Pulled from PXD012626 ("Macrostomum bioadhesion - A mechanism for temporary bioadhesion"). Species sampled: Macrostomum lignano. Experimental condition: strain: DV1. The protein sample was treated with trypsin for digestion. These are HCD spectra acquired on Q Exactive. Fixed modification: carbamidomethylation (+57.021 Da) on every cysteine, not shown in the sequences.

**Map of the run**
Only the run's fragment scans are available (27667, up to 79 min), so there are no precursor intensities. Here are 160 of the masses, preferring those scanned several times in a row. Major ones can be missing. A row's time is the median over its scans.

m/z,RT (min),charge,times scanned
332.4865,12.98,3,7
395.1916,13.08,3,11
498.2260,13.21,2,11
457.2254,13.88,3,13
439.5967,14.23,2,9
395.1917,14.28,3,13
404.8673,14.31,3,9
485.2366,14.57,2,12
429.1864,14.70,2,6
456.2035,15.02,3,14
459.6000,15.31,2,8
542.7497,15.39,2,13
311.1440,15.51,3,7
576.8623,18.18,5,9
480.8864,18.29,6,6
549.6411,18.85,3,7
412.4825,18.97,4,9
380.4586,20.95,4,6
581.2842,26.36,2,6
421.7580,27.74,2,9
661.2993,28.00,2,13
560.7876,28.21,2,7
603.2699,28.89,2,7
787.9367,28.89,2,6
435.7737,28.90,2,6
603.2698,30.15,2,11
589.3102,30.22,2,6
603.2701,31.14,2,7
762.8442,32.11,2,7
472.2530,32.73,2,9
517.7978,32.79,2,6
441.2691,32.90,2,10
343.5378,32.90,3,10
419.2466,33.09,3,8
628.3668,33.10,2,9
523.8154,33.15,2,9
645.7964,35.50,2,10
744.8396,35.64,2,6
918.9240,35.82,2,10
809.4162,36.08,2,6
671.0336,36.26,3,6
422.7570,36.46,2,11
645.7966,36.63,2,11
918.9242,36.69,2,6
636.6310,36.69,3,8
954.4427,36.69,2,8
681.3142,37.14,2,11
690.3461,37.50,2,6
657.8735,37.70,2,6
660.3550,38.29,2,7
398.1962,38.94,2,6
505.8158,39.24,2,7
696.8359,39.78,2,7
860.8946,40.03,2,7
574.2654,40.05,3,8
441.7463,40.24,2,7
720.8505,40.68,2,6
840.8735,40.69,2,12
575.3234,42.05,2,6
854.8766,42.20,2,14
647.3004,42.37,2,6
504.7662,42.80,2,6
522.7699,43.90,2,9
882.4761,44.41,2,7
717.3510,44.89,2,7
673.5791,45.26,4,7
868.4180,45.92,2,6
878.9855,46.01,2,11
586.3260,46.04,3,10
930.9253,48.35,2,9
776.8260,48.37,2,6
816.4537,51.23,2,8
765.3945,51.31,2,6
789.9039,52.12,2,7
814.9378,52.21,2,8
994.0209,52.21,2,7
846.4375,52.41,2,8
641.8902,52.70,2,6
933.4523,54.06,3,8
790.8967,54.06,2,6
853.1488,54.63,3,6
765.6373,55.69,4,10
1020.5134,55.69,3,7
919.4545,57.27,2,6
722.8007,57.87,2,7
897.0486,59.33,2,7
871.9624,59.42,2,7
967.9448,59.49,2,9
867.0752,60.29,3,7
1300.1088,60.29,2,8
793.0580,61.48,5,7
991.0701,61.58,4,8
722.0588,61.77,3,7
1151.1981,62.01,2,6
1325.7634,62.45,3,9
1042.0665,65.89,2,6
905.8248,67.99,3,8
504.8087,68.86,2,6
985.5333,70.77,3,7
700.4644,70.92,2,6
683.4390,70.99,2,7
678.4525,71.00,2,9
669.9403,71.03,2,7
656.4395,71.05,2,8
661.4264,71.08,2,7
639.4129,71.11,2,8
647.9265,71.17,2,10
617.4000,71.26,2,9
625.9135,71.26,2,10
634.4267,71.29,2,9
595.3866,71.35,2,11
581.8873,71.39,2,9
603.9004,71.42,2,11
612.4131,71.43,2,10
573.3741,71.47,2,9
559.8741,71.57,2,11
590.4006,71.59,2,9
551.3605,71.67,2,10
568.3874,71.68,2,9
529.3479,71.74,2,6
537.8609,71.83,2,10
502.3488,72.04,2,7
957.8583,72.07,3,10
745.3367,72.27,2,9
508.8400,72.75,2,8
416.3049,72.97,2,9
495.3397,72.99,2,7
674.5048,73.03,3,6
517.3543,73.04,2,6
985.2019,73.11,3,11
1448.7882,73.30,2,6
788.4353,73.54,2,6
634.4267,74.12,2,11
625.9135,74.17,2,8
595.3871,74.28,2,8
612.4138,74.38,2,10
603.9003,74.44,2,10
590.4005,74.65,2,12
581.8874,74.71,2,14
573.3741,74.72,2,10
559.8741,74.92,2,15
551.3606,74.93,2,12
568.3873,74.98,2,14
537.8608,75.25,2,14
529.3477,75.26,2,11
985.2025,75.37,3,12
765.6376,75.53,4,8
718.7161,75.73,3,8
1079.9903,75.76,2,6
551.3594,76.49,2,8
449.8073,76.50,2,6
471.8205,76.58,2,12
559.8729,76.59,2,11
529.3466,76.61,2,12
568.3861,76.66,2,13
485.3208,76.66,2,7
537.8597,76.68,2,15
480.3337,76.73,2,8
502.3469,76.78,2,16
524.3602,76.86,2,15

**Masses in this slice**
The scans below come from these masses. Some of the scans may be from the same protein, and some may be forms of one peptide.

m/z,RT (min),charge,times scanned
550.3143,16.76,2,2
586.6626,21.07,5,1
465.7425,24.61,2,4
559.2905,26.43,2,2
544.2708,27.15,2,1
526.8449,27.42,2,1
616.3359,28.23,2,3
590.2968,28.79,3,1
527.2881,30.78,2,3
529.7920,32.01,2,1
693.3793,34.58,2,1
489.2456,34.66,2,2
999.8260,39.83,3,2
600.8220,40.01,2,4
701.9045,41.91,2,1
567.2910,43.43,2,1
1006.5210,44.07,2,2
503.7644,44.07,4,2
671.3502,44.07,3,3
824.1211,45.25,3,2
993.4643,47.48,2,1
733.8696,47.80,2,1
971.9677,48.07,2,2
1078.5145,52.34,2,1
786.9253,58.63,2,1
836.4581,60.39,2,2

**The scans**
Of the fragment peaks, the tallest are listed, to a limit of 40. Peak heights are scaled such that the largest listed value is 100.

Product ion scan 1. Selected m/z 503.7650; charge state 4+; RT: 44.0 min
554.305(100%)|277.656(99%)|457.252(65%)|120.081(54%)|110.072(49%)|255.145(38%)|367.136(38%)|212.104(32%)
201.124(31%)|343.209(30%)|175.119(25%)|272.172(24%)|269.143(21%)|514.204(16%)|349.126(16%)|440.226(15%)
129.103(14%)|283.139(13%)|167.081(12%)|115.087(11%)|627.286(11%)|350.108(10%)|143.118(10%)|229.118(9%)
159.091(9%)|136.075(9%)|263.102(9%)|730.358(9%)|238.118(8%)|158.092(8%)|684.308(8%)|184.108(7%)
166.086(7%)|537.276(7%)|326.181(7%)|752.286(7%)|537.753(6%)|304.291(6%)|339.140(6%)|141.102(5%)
Assignments: y1 +R 175.12; y2 +P 272.17; y3 +A 343.21; y4 +N 457.25; y5 +P 554.31; y5++ 277.66; b3 +DNH 367.14; b4 +F 514.20; b5 +L 627.29; b6 +G 684.31; b9++ +KFD 537.75; y1-NH3 158.09; y2-NH3 255.15; y3-NH3 326.18; y4-NH3 440.23; y5-NH3 537.28; y5-NH3++ 269.14; b3-H2O 349.13; b3-NH3 350.11; a3 339.14; internal PN-CO 184.11; internal DL-CO 201.12; internal PN 212.10; internal DL 229.12; internal FD 263.10; internal PNA 283.14; H immonium 110.07; F immonium 120.08
Match: DNHFLGKFDLTGIPNAPR
Match confidence: almost certain

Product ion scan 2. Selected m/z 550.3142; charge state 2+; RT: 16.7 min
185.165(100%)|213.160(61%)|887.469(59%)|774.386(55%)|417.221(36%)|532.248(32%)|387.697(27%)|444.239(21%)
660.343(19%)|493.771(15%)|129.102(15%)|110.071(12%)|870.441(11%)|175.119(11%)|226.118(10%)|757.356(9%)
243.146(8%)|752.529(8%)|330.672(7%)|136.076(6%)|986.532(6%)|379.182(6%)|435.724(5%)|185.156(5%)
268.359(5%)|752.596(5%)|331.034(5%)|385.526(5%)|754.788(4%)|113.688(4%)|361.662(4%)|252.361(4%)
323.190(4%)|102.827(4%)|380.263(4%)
Assignments: y1 +R 175.12; y3 +QN 417.22; y4 +D 532.25; y5 +K 660.34; y5++ 330.67; y6 +N 774.39; y6++ 387.70; y7 +I 887.47; y7++ 444.24; y8 +V 986.53; y8++ 493.77; b2 +IV 213.16; y6-NH3 757.36; y6-NH3++ 379.18; y7-NH3 870.44; y7-NH3++ 435.72; a2 185.17; internal NK 243.15
Match: IVINKDQNR
Match confidence: almost certain

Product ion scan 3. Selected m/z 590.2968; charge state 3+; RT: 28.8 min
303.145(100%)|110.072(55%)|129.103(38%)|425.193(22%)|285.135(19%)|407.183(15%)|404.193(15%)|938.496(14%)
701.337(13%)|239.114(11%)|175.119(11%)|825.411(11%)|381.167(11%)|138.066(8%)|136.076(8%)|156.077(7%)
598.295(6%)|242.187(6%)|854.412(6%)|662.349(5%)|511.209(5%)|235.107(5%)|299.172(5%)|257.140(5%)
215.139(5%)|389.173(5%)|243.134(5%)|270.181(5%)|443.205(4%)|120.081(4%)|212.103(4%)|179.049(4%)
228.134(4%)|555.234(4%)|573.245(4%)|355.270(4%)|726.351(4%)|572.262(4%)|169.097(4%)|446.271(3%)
Assignments: y1 +R 175.12; y5 701.34; b6 598.30; b7 +Q 726.35; b9 +AG 854.41
Match: GRPATDQAGLTPNWER
Match confidence: highly likely

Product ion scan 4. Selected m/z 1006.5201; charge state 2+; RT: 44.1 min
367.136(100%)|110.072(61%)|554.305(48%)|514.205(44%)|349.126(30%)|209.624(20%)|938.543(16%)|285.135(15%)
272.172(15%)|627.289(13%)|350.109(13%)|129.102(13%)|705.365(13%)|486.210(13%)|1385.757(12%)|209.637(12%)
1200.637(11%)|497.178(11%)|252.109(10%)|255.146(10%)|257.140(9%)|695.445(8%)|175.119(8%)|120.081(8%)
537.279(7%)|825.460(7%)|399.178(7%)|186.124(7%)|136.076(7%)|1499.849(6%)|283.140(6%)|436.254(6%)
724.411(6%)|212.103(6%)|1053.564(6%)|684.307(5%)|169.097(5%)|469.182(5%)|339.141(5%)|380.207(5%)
The same neutral mass as scan 1, at another charge and at about the same time. The peaks in common include scan 1's b3, b4, b5, b6, y1, y2 and y5.
Assignments: y1 +R 175.12; y2 +P 272.17; y5 +PNA 554.31; y7 +GI 724.41; y8 +T 825.46; y9 +L 938.54; y10 +D 1053.56; y11 +F 1200.64; y13 +GK 1385.76; b3 +DNH 367.14; b4 +F 514.21; b5 +L 627.29; b6 +G 684.31; y2-NH3 255.15; y5-NH3 537.28; b3-H2O 349.13; b3-NH3 350.11; b4-NH3 497.18; a3 339.14; a4 486.21; internal AP 169.10; internal GK 186.12; internal PN 212.10; internal NH 252.11; internal HF-CO 257.14; internal PNA 283.14; internal HF 285.14; internal NHF 399.18; H immonium 110.07; F immonium 120.08
Match: DNHFLGKFDLTGIPNAPR
Match confidence: almost certain

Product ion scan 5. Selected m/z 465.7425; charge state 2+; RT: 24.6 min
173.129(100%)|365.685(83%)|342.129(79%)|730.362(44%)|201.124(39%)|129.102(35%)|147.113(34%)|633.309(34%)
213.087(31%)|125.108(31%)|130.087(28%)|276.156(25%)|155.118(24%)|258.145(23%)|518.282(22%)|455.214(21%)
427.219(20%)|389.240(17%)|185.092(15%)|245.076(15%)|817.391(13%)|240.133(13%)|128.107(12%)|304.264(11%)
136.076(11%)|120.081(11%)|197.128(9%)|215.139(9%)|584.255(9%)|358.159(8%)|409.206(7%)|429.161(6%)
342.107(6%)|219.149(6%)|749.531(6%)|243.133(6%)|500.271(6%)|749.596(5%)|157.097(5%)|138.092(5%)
Assignments: y1 +K 147.11; y2 +E 276.16; y3 +I 389.24; y4 +E 518.28; y5 +D 633.31; y6 +P 730.36; y6++ 365.69; y7 +S 817.39; y7++ 409.21; b2 +LS 201.12; y1-H2O 129.10; y1-NH3 130.09; y2-H2O 258.15; y4-H2O 500.27; a2 173.13; internal SP-CO 157.10; internal SP 185.09; internal PD 213.09; internal EI-CO 215.14; internal EI 243.13; internal DE 245.08; internal PDE 342.13; internal DEI 358.16; internal SPDE 429.16; internal PDEI 455.21; internal PDEIE 584.26
Match: LSPDEIEK
Match confidence: almost certain

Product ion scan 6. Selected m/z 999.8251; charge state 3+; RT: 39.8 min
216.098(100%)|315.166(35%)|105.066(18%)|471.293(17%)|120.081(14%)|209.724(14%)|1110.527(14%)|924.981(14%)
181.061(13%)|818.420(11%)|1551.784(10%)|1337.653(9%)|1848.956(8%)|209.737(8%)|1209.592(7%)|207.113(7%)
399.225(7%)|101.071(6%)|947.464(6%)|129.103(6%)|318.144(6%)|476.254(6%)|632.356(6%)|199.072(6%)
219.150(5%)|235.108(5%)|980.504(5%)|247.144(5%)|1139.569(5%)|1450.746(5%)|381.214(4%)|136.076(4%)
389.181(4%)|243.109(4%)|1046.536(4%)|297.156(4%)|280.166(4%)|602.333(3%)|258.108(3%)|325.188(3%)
Assignments: y4 476.25; y5 +R 632.36; y7 +GE 818.42; y8 +E 947.46; y9 +Y 1110.53; y10 +V 1209.59; y11 +Q 1337.65; y12 +I 1450.75; y13 +T 1551.78; y16 +PTV 1848.96; y16++ 924.98; b2 +SQ 216.10; b3 +V 315.17; y1-H2O 129.10; y17-NH3++ 980.50; b2-NH3 199.07; b3-H2O 297.16; internal FS-CO 207.11; internal VF-CO 219.15; internal FS 235.11; internal NQ 243.11; internal VF 247.14; internal AAD 258.11; internal PTVT 399.23; Q immonium 101.07; F immonium 120.08; Y immonium 136.08
Match: SQVFSTAADNQPTVTIQVYEGERPMTK
Match confidence: highly likely

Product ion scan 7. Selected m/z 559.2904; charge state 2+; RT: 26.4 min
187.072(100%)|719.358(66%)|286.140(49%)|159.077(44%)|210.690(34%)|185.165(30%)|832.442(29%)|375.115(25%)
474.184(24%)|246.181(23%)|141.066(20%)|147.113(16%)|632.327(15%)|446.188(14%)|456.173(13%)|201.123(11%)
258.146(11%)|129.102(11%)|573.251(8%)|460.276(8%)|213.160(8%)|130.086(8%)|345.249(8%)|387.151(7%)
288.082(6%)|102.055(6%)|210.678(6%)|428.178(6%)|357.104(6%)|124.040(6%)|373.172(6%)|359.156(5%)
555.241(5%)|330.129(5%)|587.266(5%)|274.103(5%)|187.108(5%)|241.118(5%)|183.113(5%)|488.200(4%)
Assignments: nothing assigned
Match: none found

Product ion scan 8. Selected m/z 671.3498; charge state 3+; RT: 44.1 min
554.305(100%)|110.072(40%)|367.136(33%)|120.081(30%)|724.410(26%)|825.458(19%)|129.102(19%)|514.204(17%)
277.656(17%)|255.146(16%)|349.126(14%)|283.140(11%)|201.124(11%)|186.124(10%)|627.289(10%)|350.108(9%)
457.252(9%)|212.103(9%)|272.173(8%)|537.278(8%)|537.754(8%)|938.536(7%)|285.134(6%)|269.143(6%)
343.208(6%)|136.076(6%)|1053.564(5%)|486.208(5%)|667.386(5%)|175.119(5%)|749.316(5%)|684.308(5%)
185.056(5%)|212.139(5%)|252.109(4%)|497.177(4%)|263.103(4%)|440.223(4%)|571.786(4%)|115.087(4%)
Same neutral mass as scan 4, in a different charge state and at about the same time. The peaks in common include scan 4's b6, y1, y2, y5, y7, y8, y9 and y10.
Assignments: y1 +R 175.12; y2 +P 272.17; y3 +A 343.21; y4 +N 457.25; y5 +P 554.31; y5++ 277.66; y6 +I 667.39; y7 +G 724.41; y8 +T 825.46; y9 +L 938.54; y10 +D 1053.56; b3 +DNH 367.14; b4 +F 514.20; b5 +L 627.29; b6 +G 684.31; b9++ +KFD 537.75; y2-NH3 255.15; y4-NH3 440.22; y5-NH3 537.28; y5-NH3++ 269.14; b3-H2O 349.13; b3-NH3 350.11; b4-NH3 497.18; a4 486.21; internal GK 186.12; internal PN 212.10; internal NH 252.11; internal FD 263.10; internal PNA 283.14; internal HF 285.13; H immonium 110.07; F immonium 120.08
Match: DNHFLGKFDLTGIPNAPR
Match confidence: almost certain

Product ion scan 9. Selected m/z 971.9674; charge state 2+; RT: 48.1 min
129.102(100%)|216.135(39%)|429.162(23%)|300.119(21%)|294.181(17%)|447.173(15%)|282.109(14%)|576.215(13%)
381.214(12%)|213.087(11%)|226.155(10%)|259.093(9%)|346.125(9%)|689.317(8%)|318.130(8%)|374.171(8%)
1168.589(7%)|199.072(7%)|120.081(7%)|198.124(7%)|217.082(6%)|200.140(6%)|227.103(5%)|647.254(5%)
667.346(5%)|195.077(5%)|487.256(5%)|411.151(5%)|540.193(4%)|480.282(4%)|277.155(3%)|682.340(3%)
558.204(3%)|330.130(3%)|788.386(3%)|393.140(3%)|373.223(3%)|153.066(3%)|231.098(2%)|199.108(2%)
Assignments: nothing assigned
Match: none found

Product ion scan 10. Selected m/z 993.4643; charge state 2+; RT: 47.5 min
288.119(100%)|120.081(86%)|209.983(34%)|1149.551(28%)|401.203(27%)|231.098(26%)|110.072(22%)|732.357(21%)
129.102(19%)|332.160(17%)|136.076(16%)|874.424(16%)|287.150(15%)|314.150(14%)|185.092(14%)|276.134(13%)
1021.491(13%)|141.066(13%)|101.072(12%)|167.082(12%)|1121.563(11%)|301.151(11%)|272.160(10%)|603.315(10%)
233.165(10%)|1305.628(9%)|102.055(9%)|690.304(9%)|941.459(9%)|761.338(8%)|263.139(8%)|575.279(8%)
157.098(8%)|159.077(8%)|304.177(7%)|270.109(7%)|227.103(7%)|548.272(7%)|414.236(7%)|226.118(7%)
Assignments: nothing assigned
Match: unassigned

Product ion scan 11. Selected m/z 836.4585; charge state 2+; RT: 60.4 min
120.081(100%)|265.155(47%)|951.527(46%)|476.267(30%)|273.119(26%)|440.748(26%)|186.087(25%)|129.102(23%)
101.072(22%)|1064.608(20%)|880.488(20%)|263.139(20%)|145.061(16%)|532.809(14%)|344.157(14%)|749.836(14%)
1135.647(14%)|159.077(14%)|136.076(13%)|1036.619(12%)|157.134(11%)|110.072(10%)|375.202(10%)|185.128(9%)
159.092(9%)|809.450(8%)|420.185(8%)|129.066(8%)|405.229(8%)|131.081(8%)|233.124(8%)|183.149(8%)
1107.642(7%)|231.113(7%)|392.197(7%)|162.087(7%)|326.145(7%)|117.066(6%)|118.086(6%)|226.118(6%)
Assignments: y1 +V 118.09; y2 +F 265.16; b7 809.45; b8 +A 880.49; b8++ 440.75; b9 +A 951.53; b9++ 476.27; b10 +I 1064.61; b10++ 532.81; b11 +A 1135.65; y3-H2O 375.20; a10 1036.62; internal SG-CO 117.07; internal AS-CO 131.08; internal SG 145.06; internal AL-CO 157.13; internal AS 159.08; internal AL 185.13; internal GQ 186.09; internal SGQ 273.12; internal ASGQ 344.16; internal SGQF 420.19; Q immonium 101.07; F immonium 120.08
Match: RPIEEALAAIASGQFV
Match confidence: highly likely

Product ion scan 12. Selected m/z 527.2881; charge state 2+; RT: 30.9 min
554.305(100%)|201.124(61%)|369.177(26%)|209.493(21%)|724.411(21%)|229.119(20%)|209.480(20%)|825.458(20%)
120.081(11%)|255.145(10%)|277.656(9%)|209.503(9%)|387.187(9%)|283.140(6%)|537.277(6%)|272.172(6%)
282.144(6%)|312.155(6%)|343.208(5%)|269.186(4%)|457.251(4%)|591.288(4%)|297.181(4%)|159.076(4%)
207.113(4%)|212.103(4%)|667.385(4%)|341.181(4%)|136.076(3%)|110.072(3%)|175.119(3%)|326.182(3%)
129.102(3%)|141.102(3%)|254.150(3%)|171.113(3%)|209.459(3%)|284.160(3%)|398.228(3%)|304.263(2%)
Relative to scan 4, this peptide measures about 958.46 Da lighter. The peaks in common include scan 4's y1, y2, y5, y7 and y8.
Assignments: y1 +R 175.12; y2 +P 272.17; y3 +A 343.21; y4 +N 457.25; y5 +P 554.31; y5++ 277.66; y6 +I 667.39; y7 +G 724.41; y8 +T 825.46; b2 +DL 229.12; b4 +TG 387.19; y2-NH3 255.15; y3-NH3 326.18; y5-NH3 537.28; b3-H2O 312.16; b4-H2O 369.18; a2 201.12; internal TG 159.08; internal GI 171.11; internal PN 212.10; internal PNA 283.14
Match: DLTGIPNAPR
Match confidence: almost certain

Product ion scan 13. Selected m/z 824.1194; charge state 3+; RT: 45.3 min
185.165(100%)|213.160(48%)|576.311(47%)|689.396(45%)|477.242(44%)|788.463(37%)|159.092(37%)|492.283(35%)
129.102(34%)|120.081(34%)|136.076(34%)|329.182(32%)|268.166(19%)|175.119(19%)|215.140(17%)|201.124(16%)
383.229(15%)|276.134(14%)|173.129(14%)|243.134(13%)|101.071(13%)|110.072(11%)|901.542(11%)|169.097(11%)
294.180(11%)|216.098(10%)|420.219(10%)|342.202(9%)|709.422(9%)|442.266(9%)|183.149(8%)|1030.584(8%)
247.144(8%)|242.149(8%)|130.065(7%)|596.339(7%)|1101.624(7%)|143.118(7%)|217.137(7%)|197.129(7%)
Assignments: y1 +R 175.12; y4 +GST 420.22; y5 +G 477.24; y6 +V 576.31; y7 +L 689.40; y8 +V 788.46; y9 +I 901.54; y10 +E 1030.58; y11 +A 1101.62; b2 +VL 213.16; b3 +E 342.20; y9-H2O++ 442.27; a2 185.17; internal LE-CO 215.14; internal LE 243.13
Match: VLEDADLKKEDIAEIVLVGGSTR
Match confidence: almost certain

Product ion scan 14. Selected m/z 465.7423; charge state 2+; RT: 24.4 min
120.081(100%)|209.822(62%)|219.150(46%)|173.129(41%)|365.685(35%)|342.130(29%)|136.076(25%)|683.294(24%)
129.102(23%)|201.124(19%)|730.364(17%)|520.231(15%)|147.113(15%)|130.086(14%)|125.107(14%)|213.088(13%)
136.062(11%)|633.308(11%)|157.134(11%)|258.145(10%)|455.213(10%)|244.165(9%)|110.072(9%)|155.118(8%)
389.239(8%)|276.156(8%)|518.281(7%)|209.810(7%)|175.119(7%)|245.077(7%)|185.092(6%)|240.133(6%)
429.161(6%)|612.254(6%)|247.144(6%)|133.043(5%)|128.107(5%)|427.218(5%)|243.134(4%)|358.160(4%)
Same precursor as scan 5 and at about the same time. Shared peaks include scan 5's b2, y1, y2, y3, y4, y5, y6 and y6++.
Assignments: y1 +K 147.11; y2 +E 276.16; y3 +I 389.24; y4 +E 518.28; y5 +D 633.31; y6 +P 730.36; y6++ 365.69; b2 +LS 201.12; y1-H2O 129.10; y1-NH3 130.09; y2-H2O 258.15; a2 173.13; internal PDE 342.13; internal DEI 358.16; internal SPDE 429.16; internal PDEI 455.21
Match: LSPDEIEK
Match confidence: almost certain

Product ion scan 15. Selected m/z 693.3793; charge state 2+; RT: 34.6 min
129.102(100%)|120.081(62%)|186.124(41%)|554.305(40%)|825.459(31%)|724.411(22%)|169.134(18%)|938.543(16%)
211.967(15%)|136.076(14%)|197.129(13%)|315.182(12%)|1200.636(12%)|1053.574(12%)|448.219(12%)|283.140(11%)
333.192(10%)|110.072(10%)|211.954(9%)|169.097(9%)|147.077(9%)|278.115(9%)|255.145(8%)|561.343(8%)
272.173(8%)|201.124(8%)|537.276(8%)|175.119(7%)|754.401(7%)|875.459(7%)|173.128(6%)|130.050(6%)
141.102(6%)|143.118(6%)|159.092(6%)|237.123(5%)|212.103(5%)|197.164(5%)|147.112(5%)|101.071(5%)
Relative to scan 12, the neutral mass is about 332.18 Da heavier. The peaks in common include that scan's y1, y2, y5, y7 and y8.
Assignments: y1 +R 175.12; y2 +P 272.17; y5 +PNA 554.31; y7 +GI 724.41; y8 +T 825.46; y9 +L 938.54; y10 +D 1053.57; y11 +F 1200.64; b2 +GK 186.12; b3 +F 333.19; b4 +D 448.22; y2-NH3 255.15; y5-NH3 537.28; b2-NH3 169.10; b3-H2O 315.18; internal PN 212.10; internal PNA 283.14; F immonium 120.08
Match: GKFDLTGIPNAPR
Match confidence: almost certain

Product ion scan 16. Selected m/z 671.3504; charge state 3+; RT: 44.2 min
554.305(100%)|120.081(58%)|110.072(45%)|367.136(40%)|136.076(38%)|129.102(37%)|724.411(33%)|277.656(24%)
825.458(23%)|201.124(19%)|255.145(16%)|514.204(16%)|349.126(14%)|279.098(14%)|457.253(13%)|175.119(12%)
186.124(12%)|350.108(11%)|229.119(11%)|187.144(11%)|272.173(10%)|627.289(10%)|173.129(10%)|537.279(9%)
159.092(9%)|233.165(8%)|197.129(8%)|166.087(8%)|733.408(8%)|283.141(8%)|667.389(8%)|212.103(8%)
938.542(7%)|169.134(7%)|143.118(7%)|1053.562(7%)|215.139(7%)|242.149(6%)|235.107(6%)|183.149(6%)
The same neutral mass as scan 1, in a different charge state and at about the same time. Recurring here: scan 1's b3, b4, b5, y1, y2, y4, y5 and y5++.
Assignments: y1 +R 175.12; y2 +P 272.17; y4 +NA 457.25; y5 +P 554.31; y5++ 277.66; y6 +I 667.39; y7 +G 724.41; y8 +T 825.46; y9 +L 938.54; y10 +D 1053.56; b3 +DNH 367.14; b4 +F 514.20; b5 +L 627.29; y2-NH3 255.15; y5-NH3 537.28; b3-H2O 349.13; b3-NH3 350.11; internal GK 186.12; internal LT-CO 187.14; internal LT-H2O 197.13; internal DL-CO 201.12; internal PN 212.10; internal LT 215.14; internal DL 229.12; internal PNA 283.14; H immonium 110.07; F immonium 120.08
Match: DNHFLGKFDLTGIPNAPR
Match confidence: almost certain

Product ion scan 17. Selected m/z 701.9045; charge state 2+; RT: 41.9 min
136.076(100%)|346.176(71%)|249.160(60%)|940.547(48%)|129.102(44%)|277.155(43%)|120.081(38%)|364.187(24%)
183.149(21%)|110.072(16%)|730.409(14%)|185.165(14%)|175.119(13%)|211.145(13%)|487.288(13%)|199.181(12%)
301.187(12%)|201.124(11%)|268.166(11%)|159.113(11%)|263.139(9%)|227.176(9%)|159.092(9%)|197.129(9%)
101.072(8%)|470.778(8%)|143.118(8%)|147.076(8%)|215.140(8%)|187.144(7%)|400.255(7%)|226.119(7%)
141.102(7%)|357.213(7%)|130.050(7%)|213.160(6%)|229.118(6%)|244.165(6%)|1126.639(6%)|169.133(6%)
Assignments: y2 +PK 244.17; y3 +G 301.19; y4 +V 400.26; y5 +S 487.29; y10 940.55; y10++ 470.78; y12 +SV 1126.64; b2 +YL 277.16; b3 +S 364.19; b7 730.41; y1-H2O 129.10; b3-H2O 346.18; a2 249.16; internal VP-CO 169.13; internal PL-CO 183.15; internal VP 197.13; internal LS 201.12; internal PL 211.15; internal PLG 268.17; internal LGSV 357.21; Y immonium 136.08
Match: YLSVPLGSVSVGPK
Match confidence: highly likely

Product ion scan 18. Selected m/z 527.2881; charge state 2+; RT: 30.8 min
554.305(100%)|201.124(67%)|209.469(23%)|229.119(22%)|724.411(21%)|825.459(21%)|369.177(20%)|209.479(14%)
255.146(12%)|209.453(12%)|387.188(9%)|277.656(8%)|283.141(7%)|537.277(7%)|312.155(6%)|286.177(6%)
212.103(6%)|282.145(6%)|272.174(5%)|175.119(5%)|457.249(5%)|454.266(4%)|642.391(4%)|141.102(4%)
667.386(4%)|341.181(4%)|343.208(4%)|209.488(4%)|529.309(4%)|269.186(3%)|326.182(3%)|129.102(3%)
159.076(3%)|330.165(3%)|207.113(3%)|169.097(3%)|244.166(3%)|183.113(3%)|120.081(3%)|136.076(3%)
Same precursor as scan 12 and at about the same time. Recurring here: that scan's y2, y3, y4, y5, y5++, y6, y7 and y8.
Assignments: y1 +R 175.12; y2 +P 272.17; y3 +A 343.21; y4 +N 457.25; y5 +P 554.31; y5++ 277.66; y6 +I 667.39; y7 +G 724.41; y8 +T 825.46; b2 +DL 229.12; b3 +T 330.17; b4 +G 387.19; y2-NH3 255.15; y3-NH3 326.18; y5-NH3 537.28; b3-H2O 312.16; b4-H2O 369.18; a2 201.12; internal AP-CO 141.10; internal TG 159.08; internal AP 169.10; internal PN 212.10; internal PNA 283.14
Match: DLTGIPNAPR
Match confidence: almost certain

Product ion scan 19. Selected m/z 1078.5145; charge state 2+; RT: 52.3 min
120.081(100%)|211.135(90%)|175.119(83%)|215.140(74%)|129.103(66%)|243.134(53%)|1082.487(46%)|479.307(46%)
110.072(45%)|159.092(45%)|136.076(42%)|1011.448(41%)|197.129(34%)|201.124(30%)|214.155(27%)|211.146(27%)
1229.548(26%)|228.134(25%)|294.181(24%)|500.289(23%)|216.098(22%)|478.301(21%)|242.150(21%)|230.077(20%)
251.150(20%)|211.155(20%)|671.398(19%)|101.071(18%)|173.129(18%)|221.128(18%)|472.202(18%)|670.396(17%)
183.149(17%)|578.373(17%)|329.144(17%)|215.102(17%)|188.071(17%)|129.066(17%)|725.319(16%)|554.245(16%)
Assignments: y1 +R 175.12; y6 725.32; y10 1011.45; y11 +A 1082.49; y12 +F 1229.55; b2 +EI 243.13; b5-H2O 554.25; a2 215.14; internal AGS 216.10; F immonium 120.08; Y immonium 136.08
Match: EIVDN(+0.98)LELFAGSAATNYGDR
Match confidence: more likely than not
Close rivals: EIVDNLELFAGSAATNYGDR as its M+1 isotope, less likely
Deamidation and a 13C precursor both add about 1 Da.

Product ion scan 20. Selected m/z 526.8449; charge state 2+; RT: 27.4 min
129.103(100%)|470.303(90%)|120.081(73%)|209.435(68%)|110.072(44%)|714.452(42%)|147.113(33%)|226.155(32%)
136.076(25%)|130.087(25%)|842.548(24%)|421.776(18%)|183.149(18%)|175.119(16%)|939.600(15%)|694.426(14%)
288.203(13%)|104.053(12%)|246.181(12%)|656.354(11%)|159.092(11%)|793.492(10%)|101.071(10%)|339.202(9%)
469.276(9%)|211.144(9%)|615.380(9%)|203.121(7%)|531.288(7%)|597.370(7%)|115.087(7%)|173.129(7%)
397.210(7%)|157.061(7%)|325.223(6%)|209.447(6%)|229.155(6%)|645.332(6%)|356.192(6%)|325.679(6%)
Assignments: y1 +K 147.11; y2 +V 246.18; y5 +QQL 615.38; y6 +V 714.45; y7 +K 842.55; y7++ 421.78; y8 +P 939.60; y8++ 470.30; b2 +IP 211.14; b6 694.43; y1-H2O 129.10; y1-NH3 130.09; y2-NH3 229.16; b6-NH3++ 339.20; a2 183.15; internal PKV 325.22; internal VQQ 356.19; internal VQQL 469.28; Q immonium 101.07
Match: IPKVQQLVK
Match confidence: almost certain

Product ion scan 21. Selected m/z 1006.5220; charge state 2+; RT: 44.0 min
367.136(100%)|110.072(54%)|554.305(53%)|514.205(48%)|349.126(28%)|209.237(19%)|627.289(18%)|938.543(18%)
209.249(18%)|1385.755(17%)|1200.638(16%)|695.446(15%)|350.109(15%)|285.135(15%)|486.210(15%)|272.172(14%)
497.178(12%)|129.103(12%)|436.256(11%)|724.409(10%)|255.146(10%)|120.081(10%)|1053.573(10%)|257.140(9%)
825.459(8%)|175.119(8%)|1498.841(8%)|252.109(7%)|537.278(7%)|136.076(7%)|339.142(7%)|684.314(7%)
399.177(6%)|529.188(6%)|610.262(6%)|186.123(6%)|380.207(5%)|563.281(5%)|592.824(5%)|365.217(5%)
The same neutral mass as scan 16, in a different charge state and at about the same time. Shared peaks include scan 16's b5, y1, y2, y5, y7, y8, y9 and y10.
Assignments: y1 +R 175.12; y2 +P 272.17; y5 +PNA 554.31; y7 +GI 724.41; y8 +T 825.46; y9 +L 938.54; y10 +D 1053.57; y11 +F 1200.64; y13 +GK 1385.76; y14 +L 1498.84; b3 +DNH 367.14; b4 +F 514.21; b5 +L 627.29; b6 +G 684.31; y2-NH3 255.15; y5-NH3 537.28; b3-H2O 349.13; b3-NH3 350.11; b4-NH3 497.18; b5-NH3 610.26; a3 339.14; a4 486.21; internal GK 186.12; internal NH 252.11; internal HF-CO 257.14; internal HF 285.14; internal NHF 399.18; H immonium 110.07; F immonium 120.08
Match: DNHFLGKFDLTGIPNAPR
Match confidence: almost certain

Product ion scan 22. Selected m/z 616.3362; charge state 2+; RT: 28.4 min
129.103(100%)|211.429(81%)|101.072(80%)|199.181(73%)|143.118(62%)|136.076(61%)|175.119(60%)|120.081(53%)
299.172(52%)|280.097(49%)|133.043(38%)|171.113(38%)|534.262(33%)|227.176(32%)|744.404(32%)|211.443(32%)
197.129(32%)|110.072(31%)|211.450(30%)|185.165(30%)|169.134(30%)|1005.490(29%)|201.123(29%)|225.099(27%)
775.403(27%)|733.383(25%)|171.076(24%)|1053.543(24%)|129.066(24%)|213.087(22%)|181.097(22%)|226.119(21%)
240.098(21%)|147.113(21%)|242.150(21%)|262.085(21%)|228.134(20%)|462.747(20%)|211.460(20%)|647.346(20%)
Assignments: y1 +R 175.12; y5 534.26; y6 +L 647.35; y7 +Q 775.40; y9 +TE 1005.49; b2 +LL 227.18; a2 199.18; Q immonium 101.07
Match: LLTEQLSQSGR
Match confidence: highly likely

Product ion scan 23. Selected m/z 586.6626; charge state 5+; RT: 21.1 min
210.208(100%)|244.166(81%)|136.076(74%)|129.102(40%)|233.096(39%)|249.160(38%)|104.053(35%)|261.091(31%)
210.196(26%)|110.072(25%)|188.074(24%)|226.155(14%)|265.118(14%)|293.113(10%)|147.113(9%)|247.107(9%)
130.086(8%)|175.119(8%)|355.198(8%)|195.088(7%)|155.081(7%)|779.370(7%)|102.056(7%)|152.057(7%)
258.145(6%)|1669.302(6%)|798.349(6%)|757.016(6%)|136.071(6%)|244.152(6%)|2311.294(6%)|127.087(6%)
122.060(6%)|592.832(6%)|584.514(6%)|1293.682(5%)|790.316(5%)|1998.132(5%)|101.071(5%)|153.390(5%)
Assignments: nothing assigned
Match: no reliable match

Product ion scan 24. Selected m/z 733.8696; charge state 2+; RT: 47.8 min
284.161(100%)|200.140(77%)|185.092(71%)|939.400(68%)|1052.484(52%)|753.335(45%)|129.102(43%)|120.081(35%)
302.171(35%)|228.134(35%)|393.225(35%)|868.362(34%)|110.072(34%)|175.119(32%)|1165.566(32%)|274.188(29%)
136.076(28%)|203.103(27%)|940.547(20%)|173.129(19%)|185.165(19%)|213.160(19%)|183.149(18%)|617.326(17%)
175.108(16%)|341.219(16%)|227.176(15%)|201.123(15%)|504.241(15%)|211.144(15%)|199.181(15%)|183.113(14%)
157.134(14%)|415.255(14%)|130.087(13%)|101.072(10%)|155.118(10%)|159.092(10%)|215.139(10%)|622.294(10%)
Assignments: y1 +R 175.12; y3 +FA 393.23; y5 +ND 622.29; y6 +M 753.34; y7 +D 868.36; y8 +A 939.40; y9 +L 1052.48; y10 +L 1165.57; b2 +TT 203.10; b3 +V 302.17; b4 +L 415.26; b2-H2O 185.09; b3-H2O 284.16; a2 175.11; internal TV-CO 173.13; internal TV-H2O 183.11; internal VL-CO 185.17; internal LL-CO 199.18; internal TV 201.12; internal VL 213.16; internal LL 227.18; F immonium 120.08
Match: TTVLLADMNDFAR
Match confidence: almost certain
Probable second peptide in the scan: NLLDAPIIIGDNAK [z=2] - b2 228.13; b3 341.22; y5 504.24; y6 617.33; y9 940.55

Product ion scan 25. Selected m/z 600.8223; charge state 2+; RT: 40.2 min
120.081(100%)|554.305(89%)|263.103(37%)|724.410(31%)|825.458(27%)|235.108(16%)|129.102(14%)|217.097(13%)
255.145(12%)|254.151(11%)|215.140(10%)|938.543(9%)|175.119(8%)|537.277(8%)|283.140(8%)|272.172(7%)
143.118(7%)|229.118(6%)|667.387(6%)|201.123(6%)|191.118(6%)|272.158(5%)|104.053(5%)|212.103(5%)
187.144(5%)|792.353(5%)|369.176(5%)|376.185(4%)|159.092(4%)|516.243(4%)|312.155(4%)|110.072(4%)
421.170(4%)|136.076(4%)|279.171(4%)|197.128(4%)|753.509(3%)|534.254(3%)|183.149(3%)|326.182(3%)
Compared with scan 12, the neutral mass is about 147.07 Da heavier. Shared peaks include that scan's y1, y2, y5, y6, y7 and y8. Moved by the same mass: scan 12's b2 to 376.19 (b3 here), b4 to 534.25 (b5 here).
Assignments: y1 +R 175.12; y2 +P 272.17; y5 +PNA 554.31; y6 +I 667.39; y7 +G 724.41; y8 +T 825.46; y9 +L 938.54; b2 +FD 263.10; b3 +L 376.19; b5 +TG 534.25; y2-NH3 255.15; y3-NH3 326.18; y5-NH3 537.28; b5-H2O 516.24; a2 235.11; internal LT-CO 187.14; internal LT-H2O 197.13; internal DL-CO 201.12; internal PN 212.10; internal LT 215.14; internal DL 229.12; internal LTG-H2O 254.15; internal LTG 272.16; internal PNA 283.14; F immonium 120.08
Match: FDLTGIPNAPR
Match confidence: almost certain

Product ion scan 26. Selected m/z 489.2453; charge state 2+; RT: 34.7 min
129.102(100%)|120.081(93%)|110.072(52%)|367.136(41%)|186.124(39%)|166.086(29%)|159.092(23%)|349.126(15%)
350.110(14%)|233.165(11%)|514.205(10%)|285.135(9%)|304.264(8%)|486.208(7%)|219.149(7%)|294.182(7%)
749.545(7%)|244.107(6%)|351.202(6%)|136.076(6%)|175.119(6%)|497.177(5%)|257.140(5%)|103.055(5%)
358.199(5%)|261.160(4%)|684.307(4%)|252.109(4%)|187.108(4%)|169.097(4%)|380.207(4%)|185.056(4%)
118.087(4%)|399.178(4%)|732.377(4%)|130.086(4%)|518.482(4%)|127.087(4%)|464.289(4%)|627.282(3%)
Compared with scan 4, the neutral mass is about 1034.55 Da lighter. The peaks in common include that scan's b3, b4 and b6. Shifted by that mass: scan 4's y11 to 166.09 (y1 here), y13 to 351.20 (y3 here).
Assignments: y1 +F 166.09; y2 +K 294.18; y3 +G 351.20; y4 +L 464.29; b3 +DNH 367.14; b4 +F 514.21; b6 +LG 684.31; b3-H2O 349.13; b3-NH3 350.11; b4-NH3 497.18; a4 486.21; internal GK 186.12; internal FL-CO 233.17; internal NH 252.11; internal HF-CO 257.14; internal FL 261.16; internal HF 285.14; internal NHF 399.18; H immonium 110.07; F immonium 120.08
Match: DNHFLGKF
Match confidence: almost certain

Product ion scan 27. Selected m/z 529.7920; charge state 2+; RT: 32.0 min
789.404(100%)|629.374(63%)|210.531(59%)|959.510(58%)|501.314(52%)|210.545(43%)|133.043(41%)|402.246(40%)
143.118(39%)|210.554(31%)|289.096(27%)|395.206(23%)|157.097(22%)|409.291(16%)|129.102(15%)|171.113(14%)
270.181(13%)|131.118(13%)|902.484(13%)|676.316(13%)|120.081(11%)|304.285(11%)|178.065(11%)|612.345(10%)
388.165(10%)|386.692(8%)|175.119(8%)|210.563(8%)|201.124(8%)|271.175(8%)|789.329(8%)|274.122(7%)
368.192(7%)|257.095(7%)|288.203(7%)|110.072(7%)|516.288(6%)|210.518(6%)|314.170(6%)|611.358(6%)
Assignments: y4 501.31; y5 +Q 629.37; y6 +C 789.40; y6++ 395.21; y7 +L 902.48; y8 +G 959.51; b2 +VG 157.10; b3 +L 270.18; y5-H2O 611.36; y5-NH3 612.35; y6-NH3++ 386.69; a2 129.10; internal GL-CO 143.12; internal GL 171.11; internal LC 274.12; internal CQ 289.10; C(cam) immonium 133.04
Match: VGLCQRTPK
Match confidence: highly likely

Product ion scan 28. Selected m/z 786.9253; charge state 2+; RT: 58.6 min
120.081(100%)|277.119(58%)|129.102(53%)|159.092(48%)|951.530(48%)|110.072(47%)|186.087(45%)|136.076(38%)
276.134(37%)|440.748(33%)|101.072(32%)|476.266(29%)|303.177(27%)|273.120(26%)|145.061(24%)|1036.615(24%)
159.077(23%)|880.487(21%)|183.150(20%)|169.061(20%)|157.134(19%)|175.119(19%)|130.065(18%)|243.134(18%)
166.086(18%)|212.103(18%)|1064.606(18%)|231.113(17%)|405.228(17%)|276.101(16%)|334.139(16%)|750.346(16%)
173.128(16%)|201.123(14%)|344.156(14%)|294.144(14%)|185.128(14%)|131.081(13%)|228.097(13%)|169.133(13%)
Compared with scan 11, this peptide measures about 99.07 Da lighter. Recurring here: that scan's b8, b8++, b9, b9++ and b10. Moved by the same mass: that scan's y2 to 166.09 (y1 here).
Assignments: y1 +F 166.09; y2 +Q 294.14; b7++ 405.23; b8 +A 880.49; b8++ 440.75; b9 +A 951.53; b9++ 476.27; b10 +I 1064.61; y2-H2O 276.13; y2-NH3 277.12; y3-NH3 334.14; a10 1036.62; internal SGQ 273.12; internal ASGQ 344.16; Q immonium 101.07; F immonium 120.08
Match: RPIEEALAAIASGQF
Match confidence: more likely than not

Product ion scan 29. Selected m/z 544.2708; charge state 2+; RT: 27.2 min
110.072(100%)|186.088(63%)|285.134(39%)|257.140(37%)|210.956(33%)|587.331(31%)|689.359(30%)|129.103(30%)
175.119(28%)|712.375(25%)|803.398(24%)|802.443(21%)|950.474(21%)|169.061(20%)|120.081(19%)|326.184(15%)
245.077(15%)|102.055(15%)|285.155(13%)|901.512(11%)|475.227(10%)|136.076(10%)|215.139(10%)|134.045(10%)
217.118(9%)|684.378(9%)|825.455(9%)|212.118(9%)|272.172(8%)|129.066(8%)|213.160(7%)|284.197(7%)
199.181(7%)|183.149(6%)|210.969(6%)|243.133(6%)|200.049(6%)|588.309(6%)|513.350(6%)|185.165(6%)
Assignments: y1 +R 175.12; y5 587.33; y7 +SE 803.40; y8 +F 950.47; b2 +HF 285.13; y3-NH3 326.18; a2 257.14; E immonium 102.06; H immonium 110.07; F immonium 120.08
Match: HFSEPFPAR
Match confidence: more likely than not

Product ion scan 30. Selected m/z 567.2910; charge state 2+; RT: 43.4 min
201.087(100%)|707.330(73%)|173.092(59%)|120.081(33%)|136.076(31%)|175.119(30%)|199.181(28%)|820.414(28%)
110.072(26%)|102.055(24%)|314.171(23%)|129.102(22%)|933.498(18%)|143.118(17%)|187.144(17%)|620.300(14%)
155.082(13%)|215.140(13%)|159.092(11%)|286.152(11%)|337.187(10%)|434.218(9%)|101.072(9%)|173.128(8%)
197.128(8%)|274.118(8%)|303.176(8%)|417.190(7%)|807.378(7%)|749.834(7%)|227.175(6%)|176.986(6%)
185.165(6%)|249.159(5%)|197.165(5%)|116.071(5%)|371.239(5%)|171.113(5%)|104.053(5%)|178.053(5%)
Assignments: y1 +R 175.12; y2 +Q 303.18; y3 +M 434.22; y4 +W 620.30; y5 +S 707.33; y6 +I 820.41; y7 +L 933.50; b2 +AE 201.09; b3 +L 314.17; y2-NH3 286.15; y3-NH3 417.19; a2 173.09; internal LI-CO 199.18; internal LI 227.18; internal SW 274.12; Q immonium 101.07; E immonium 102.06; M immonium 104.05; W immonium 159.09
Match: AELISWMQR
Match confidence: almost certain

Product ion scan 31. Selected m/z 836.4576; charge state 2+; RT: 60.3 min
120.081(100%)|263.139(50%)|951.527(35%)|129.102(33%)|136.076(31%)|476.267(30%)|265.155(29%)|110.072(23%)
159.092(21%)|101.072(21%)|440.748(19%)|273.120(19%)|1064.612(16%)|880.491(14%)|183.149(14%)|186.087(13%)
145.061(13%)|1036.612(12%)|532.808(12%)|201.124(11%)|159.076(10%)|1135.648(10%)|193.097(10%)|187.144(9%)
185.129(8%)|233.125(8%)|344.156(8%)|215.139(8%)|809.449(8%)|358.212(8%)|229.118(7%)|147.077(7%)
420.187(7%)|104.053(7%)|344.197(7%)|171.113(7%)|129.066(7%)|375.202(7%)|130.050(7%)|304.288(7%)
Same precursor as scan 11 and at about the same time. The peaks in common include that scan's b8, b8++, b9, b9++, b10, b10++, b11 and y2.
Assignments: y2 +FV 265.16; b7 809.45; b8 +A 880.49; b8++ 440.75; b9 +A 951.53; b9++ 476.27; b10 +I 1064.61; b10++ 532.81; b11 +A 1135.65; y3-H2O 375.20; a10 1036.61; internal SG 145.06; internal AS 159.08; internal AL 185.13; internal GQ 186.09; internal SGQ 273.12; internal ASGQ 344.16; internal SGQF 420.19; Q immonium 101.07; F immonium 120.08
Match: RPIEEALAAIASGQFV
Match confidence: highly likely

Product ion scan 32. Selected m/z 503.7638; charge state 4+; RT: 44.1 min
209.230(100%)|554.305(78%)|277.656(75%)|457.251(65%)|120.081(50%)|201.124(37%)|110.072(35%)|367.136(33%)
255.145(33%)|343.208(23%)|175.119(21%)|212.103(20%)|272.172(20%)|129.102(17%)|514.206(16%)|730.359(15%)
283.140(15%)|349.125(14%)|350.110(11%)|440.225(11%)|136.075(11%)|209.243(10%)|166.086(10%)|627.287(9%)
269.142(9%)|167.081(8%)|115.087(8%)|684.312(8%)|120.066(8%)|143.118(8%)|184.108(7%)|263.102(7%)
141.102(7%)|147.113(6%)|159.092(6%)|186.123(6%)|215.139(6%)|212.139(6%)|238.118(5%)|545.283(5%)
The same neutral mass as scan 4, in a different charge state and at about the same time. The peaks in common include scan 4's b3, b4, b5, b6, y1, y2 and y5.
Assignments: y1 +R 175.12; y2 +P 272.17; y3 +A 343.21; y4 +N 457.25; y5 +P 554.31; y5++ 277.66; b3 +DNH 367.14; b4 +F 514.21; b5 +L 627.29; b6 +G 684.31; y2-NH3 255.15; y4-NH3 440.23; y5-NH3++ 269.14; b3-H2O 349.13; b3-NH3 350.11; internal PN-CO 184.11; internal GK 186.12; internal PN 212.10; internal LT 215.14; internal FD 263.10; internal PNA 283.14; H immonium 110.07; F immonium 120.08
Match: DNHFLGKFDLTGIPNAPR
Match confidence: almost certain

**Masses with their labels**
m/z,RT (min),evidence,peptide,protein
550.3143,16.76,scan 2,IVINKDQNR,BiP (A0A1I8H5I1)
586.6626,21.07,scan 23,unlabelled,-
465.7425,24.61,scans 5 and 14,LSPDEIEK,BiP (A0A1I8H5I1)
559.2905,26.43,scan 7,unlabelled,-
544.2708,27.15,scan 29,HFSEPFPAR (uncertain),"Uncharacterized protein (A0A267DGQ1), if the peptide is right"
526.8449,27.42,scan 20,IPKVQQLVK,BiP (A0A1I8H5I1)
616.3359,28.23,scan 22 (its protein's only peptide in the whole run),LLTEQLSQSGR,SGNH_hydro domain-containing protein (A0A1I8H8T4) (rests on one peptide)
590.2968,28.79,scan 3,GRPATDQAGLTPNWER,Beta'-coat protein (A0A267EXK6)
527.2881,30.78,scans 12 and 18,DLTGIPNAPR,BiP (A0A1I8H5I1)
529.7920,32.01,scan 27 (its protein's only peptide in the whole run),VGLCQRTPK,PINc domain-containing protein (A0A1I8FMQ3) (rests on one peptide)
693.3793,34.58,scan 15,GKFDLTGIPNAPR,BiP (A0A1I8H5I1)
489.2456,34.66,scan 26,DNHFLGKF,BiP (A0A1I8H5I1)
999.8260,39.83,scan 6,SQVFSTAADNQPTVTIQVYEGERPMTK,BiP (A0A1I8H5I1)
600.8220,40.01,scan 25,FDLTGIPNAPR,BiP (A0A1I8H5I1)
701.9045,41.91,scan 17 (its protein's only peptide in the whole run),YLSVPLGSVSVGPK,Pribosyltran_N domain-containing protein (A0A1I8IIE5) (rests on one peptide)
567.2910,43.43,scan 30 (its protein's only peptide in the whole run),AELISWMQR,Stromal cell-derived factor 4 (A0A1I8INP0) (rests on one peptide)
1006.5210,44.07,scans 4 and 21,DNHFLGKFDLTGIPNAPR,BiP (A0A1I8H5I1)
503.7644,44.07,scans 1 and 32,DNHFLGKFDLTGIPNAPR,BiP (A0A1I8H5I1)
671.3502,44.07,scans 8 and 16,DNHFLGKFDLTGIPNAPR,BiP (A0A1I8H5I1)
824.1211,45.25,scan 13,VLEDADLKKEDIAEIVLVGGSTR,BiP (A0A1I8H5I1)
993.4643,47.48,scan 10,unlabelled,-
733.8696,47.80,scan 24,TTVLLADMNDFAR,Uncharacterized protein (A0A267DGQ1)
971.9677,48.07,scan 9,unlabelled,-
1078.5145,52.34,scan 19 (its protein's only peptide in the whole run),EIVDN(+0.98)LELFAGSAATNYGDR (uncertain),"Stromal cell-derived factor 4 (A0A1I8INP0), if the peptide is right (rests on one peptide)"
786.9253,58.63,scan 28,RPIEEALAAIASGQF (uncertain),"Beta'-coat protein (A0A267EXK6), if the peptide is right"
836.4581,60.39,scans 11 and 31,RPIEEALAAIASGQFV,Beta'-coat protein (A0A267EXK6)

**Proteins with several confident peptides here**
- Scans 1, 2, 4, 5, 6, 8, 12, 13, 14, 15, 16, 18, 20, 21, 25, 26 and 32: 10 peptides of BiP (A0A1I8H5I1). These scans cover residues 364-395, 467-511 and 543-559 of its 679 residues.
- Scans 3, 11 and 31: 2 peptides of Beta'-coat protein (BOX15_Mlig008776g2, A0A267EXK6). These scans cover residues 824-855 of its 937 residues. Scan 28 may belong here too.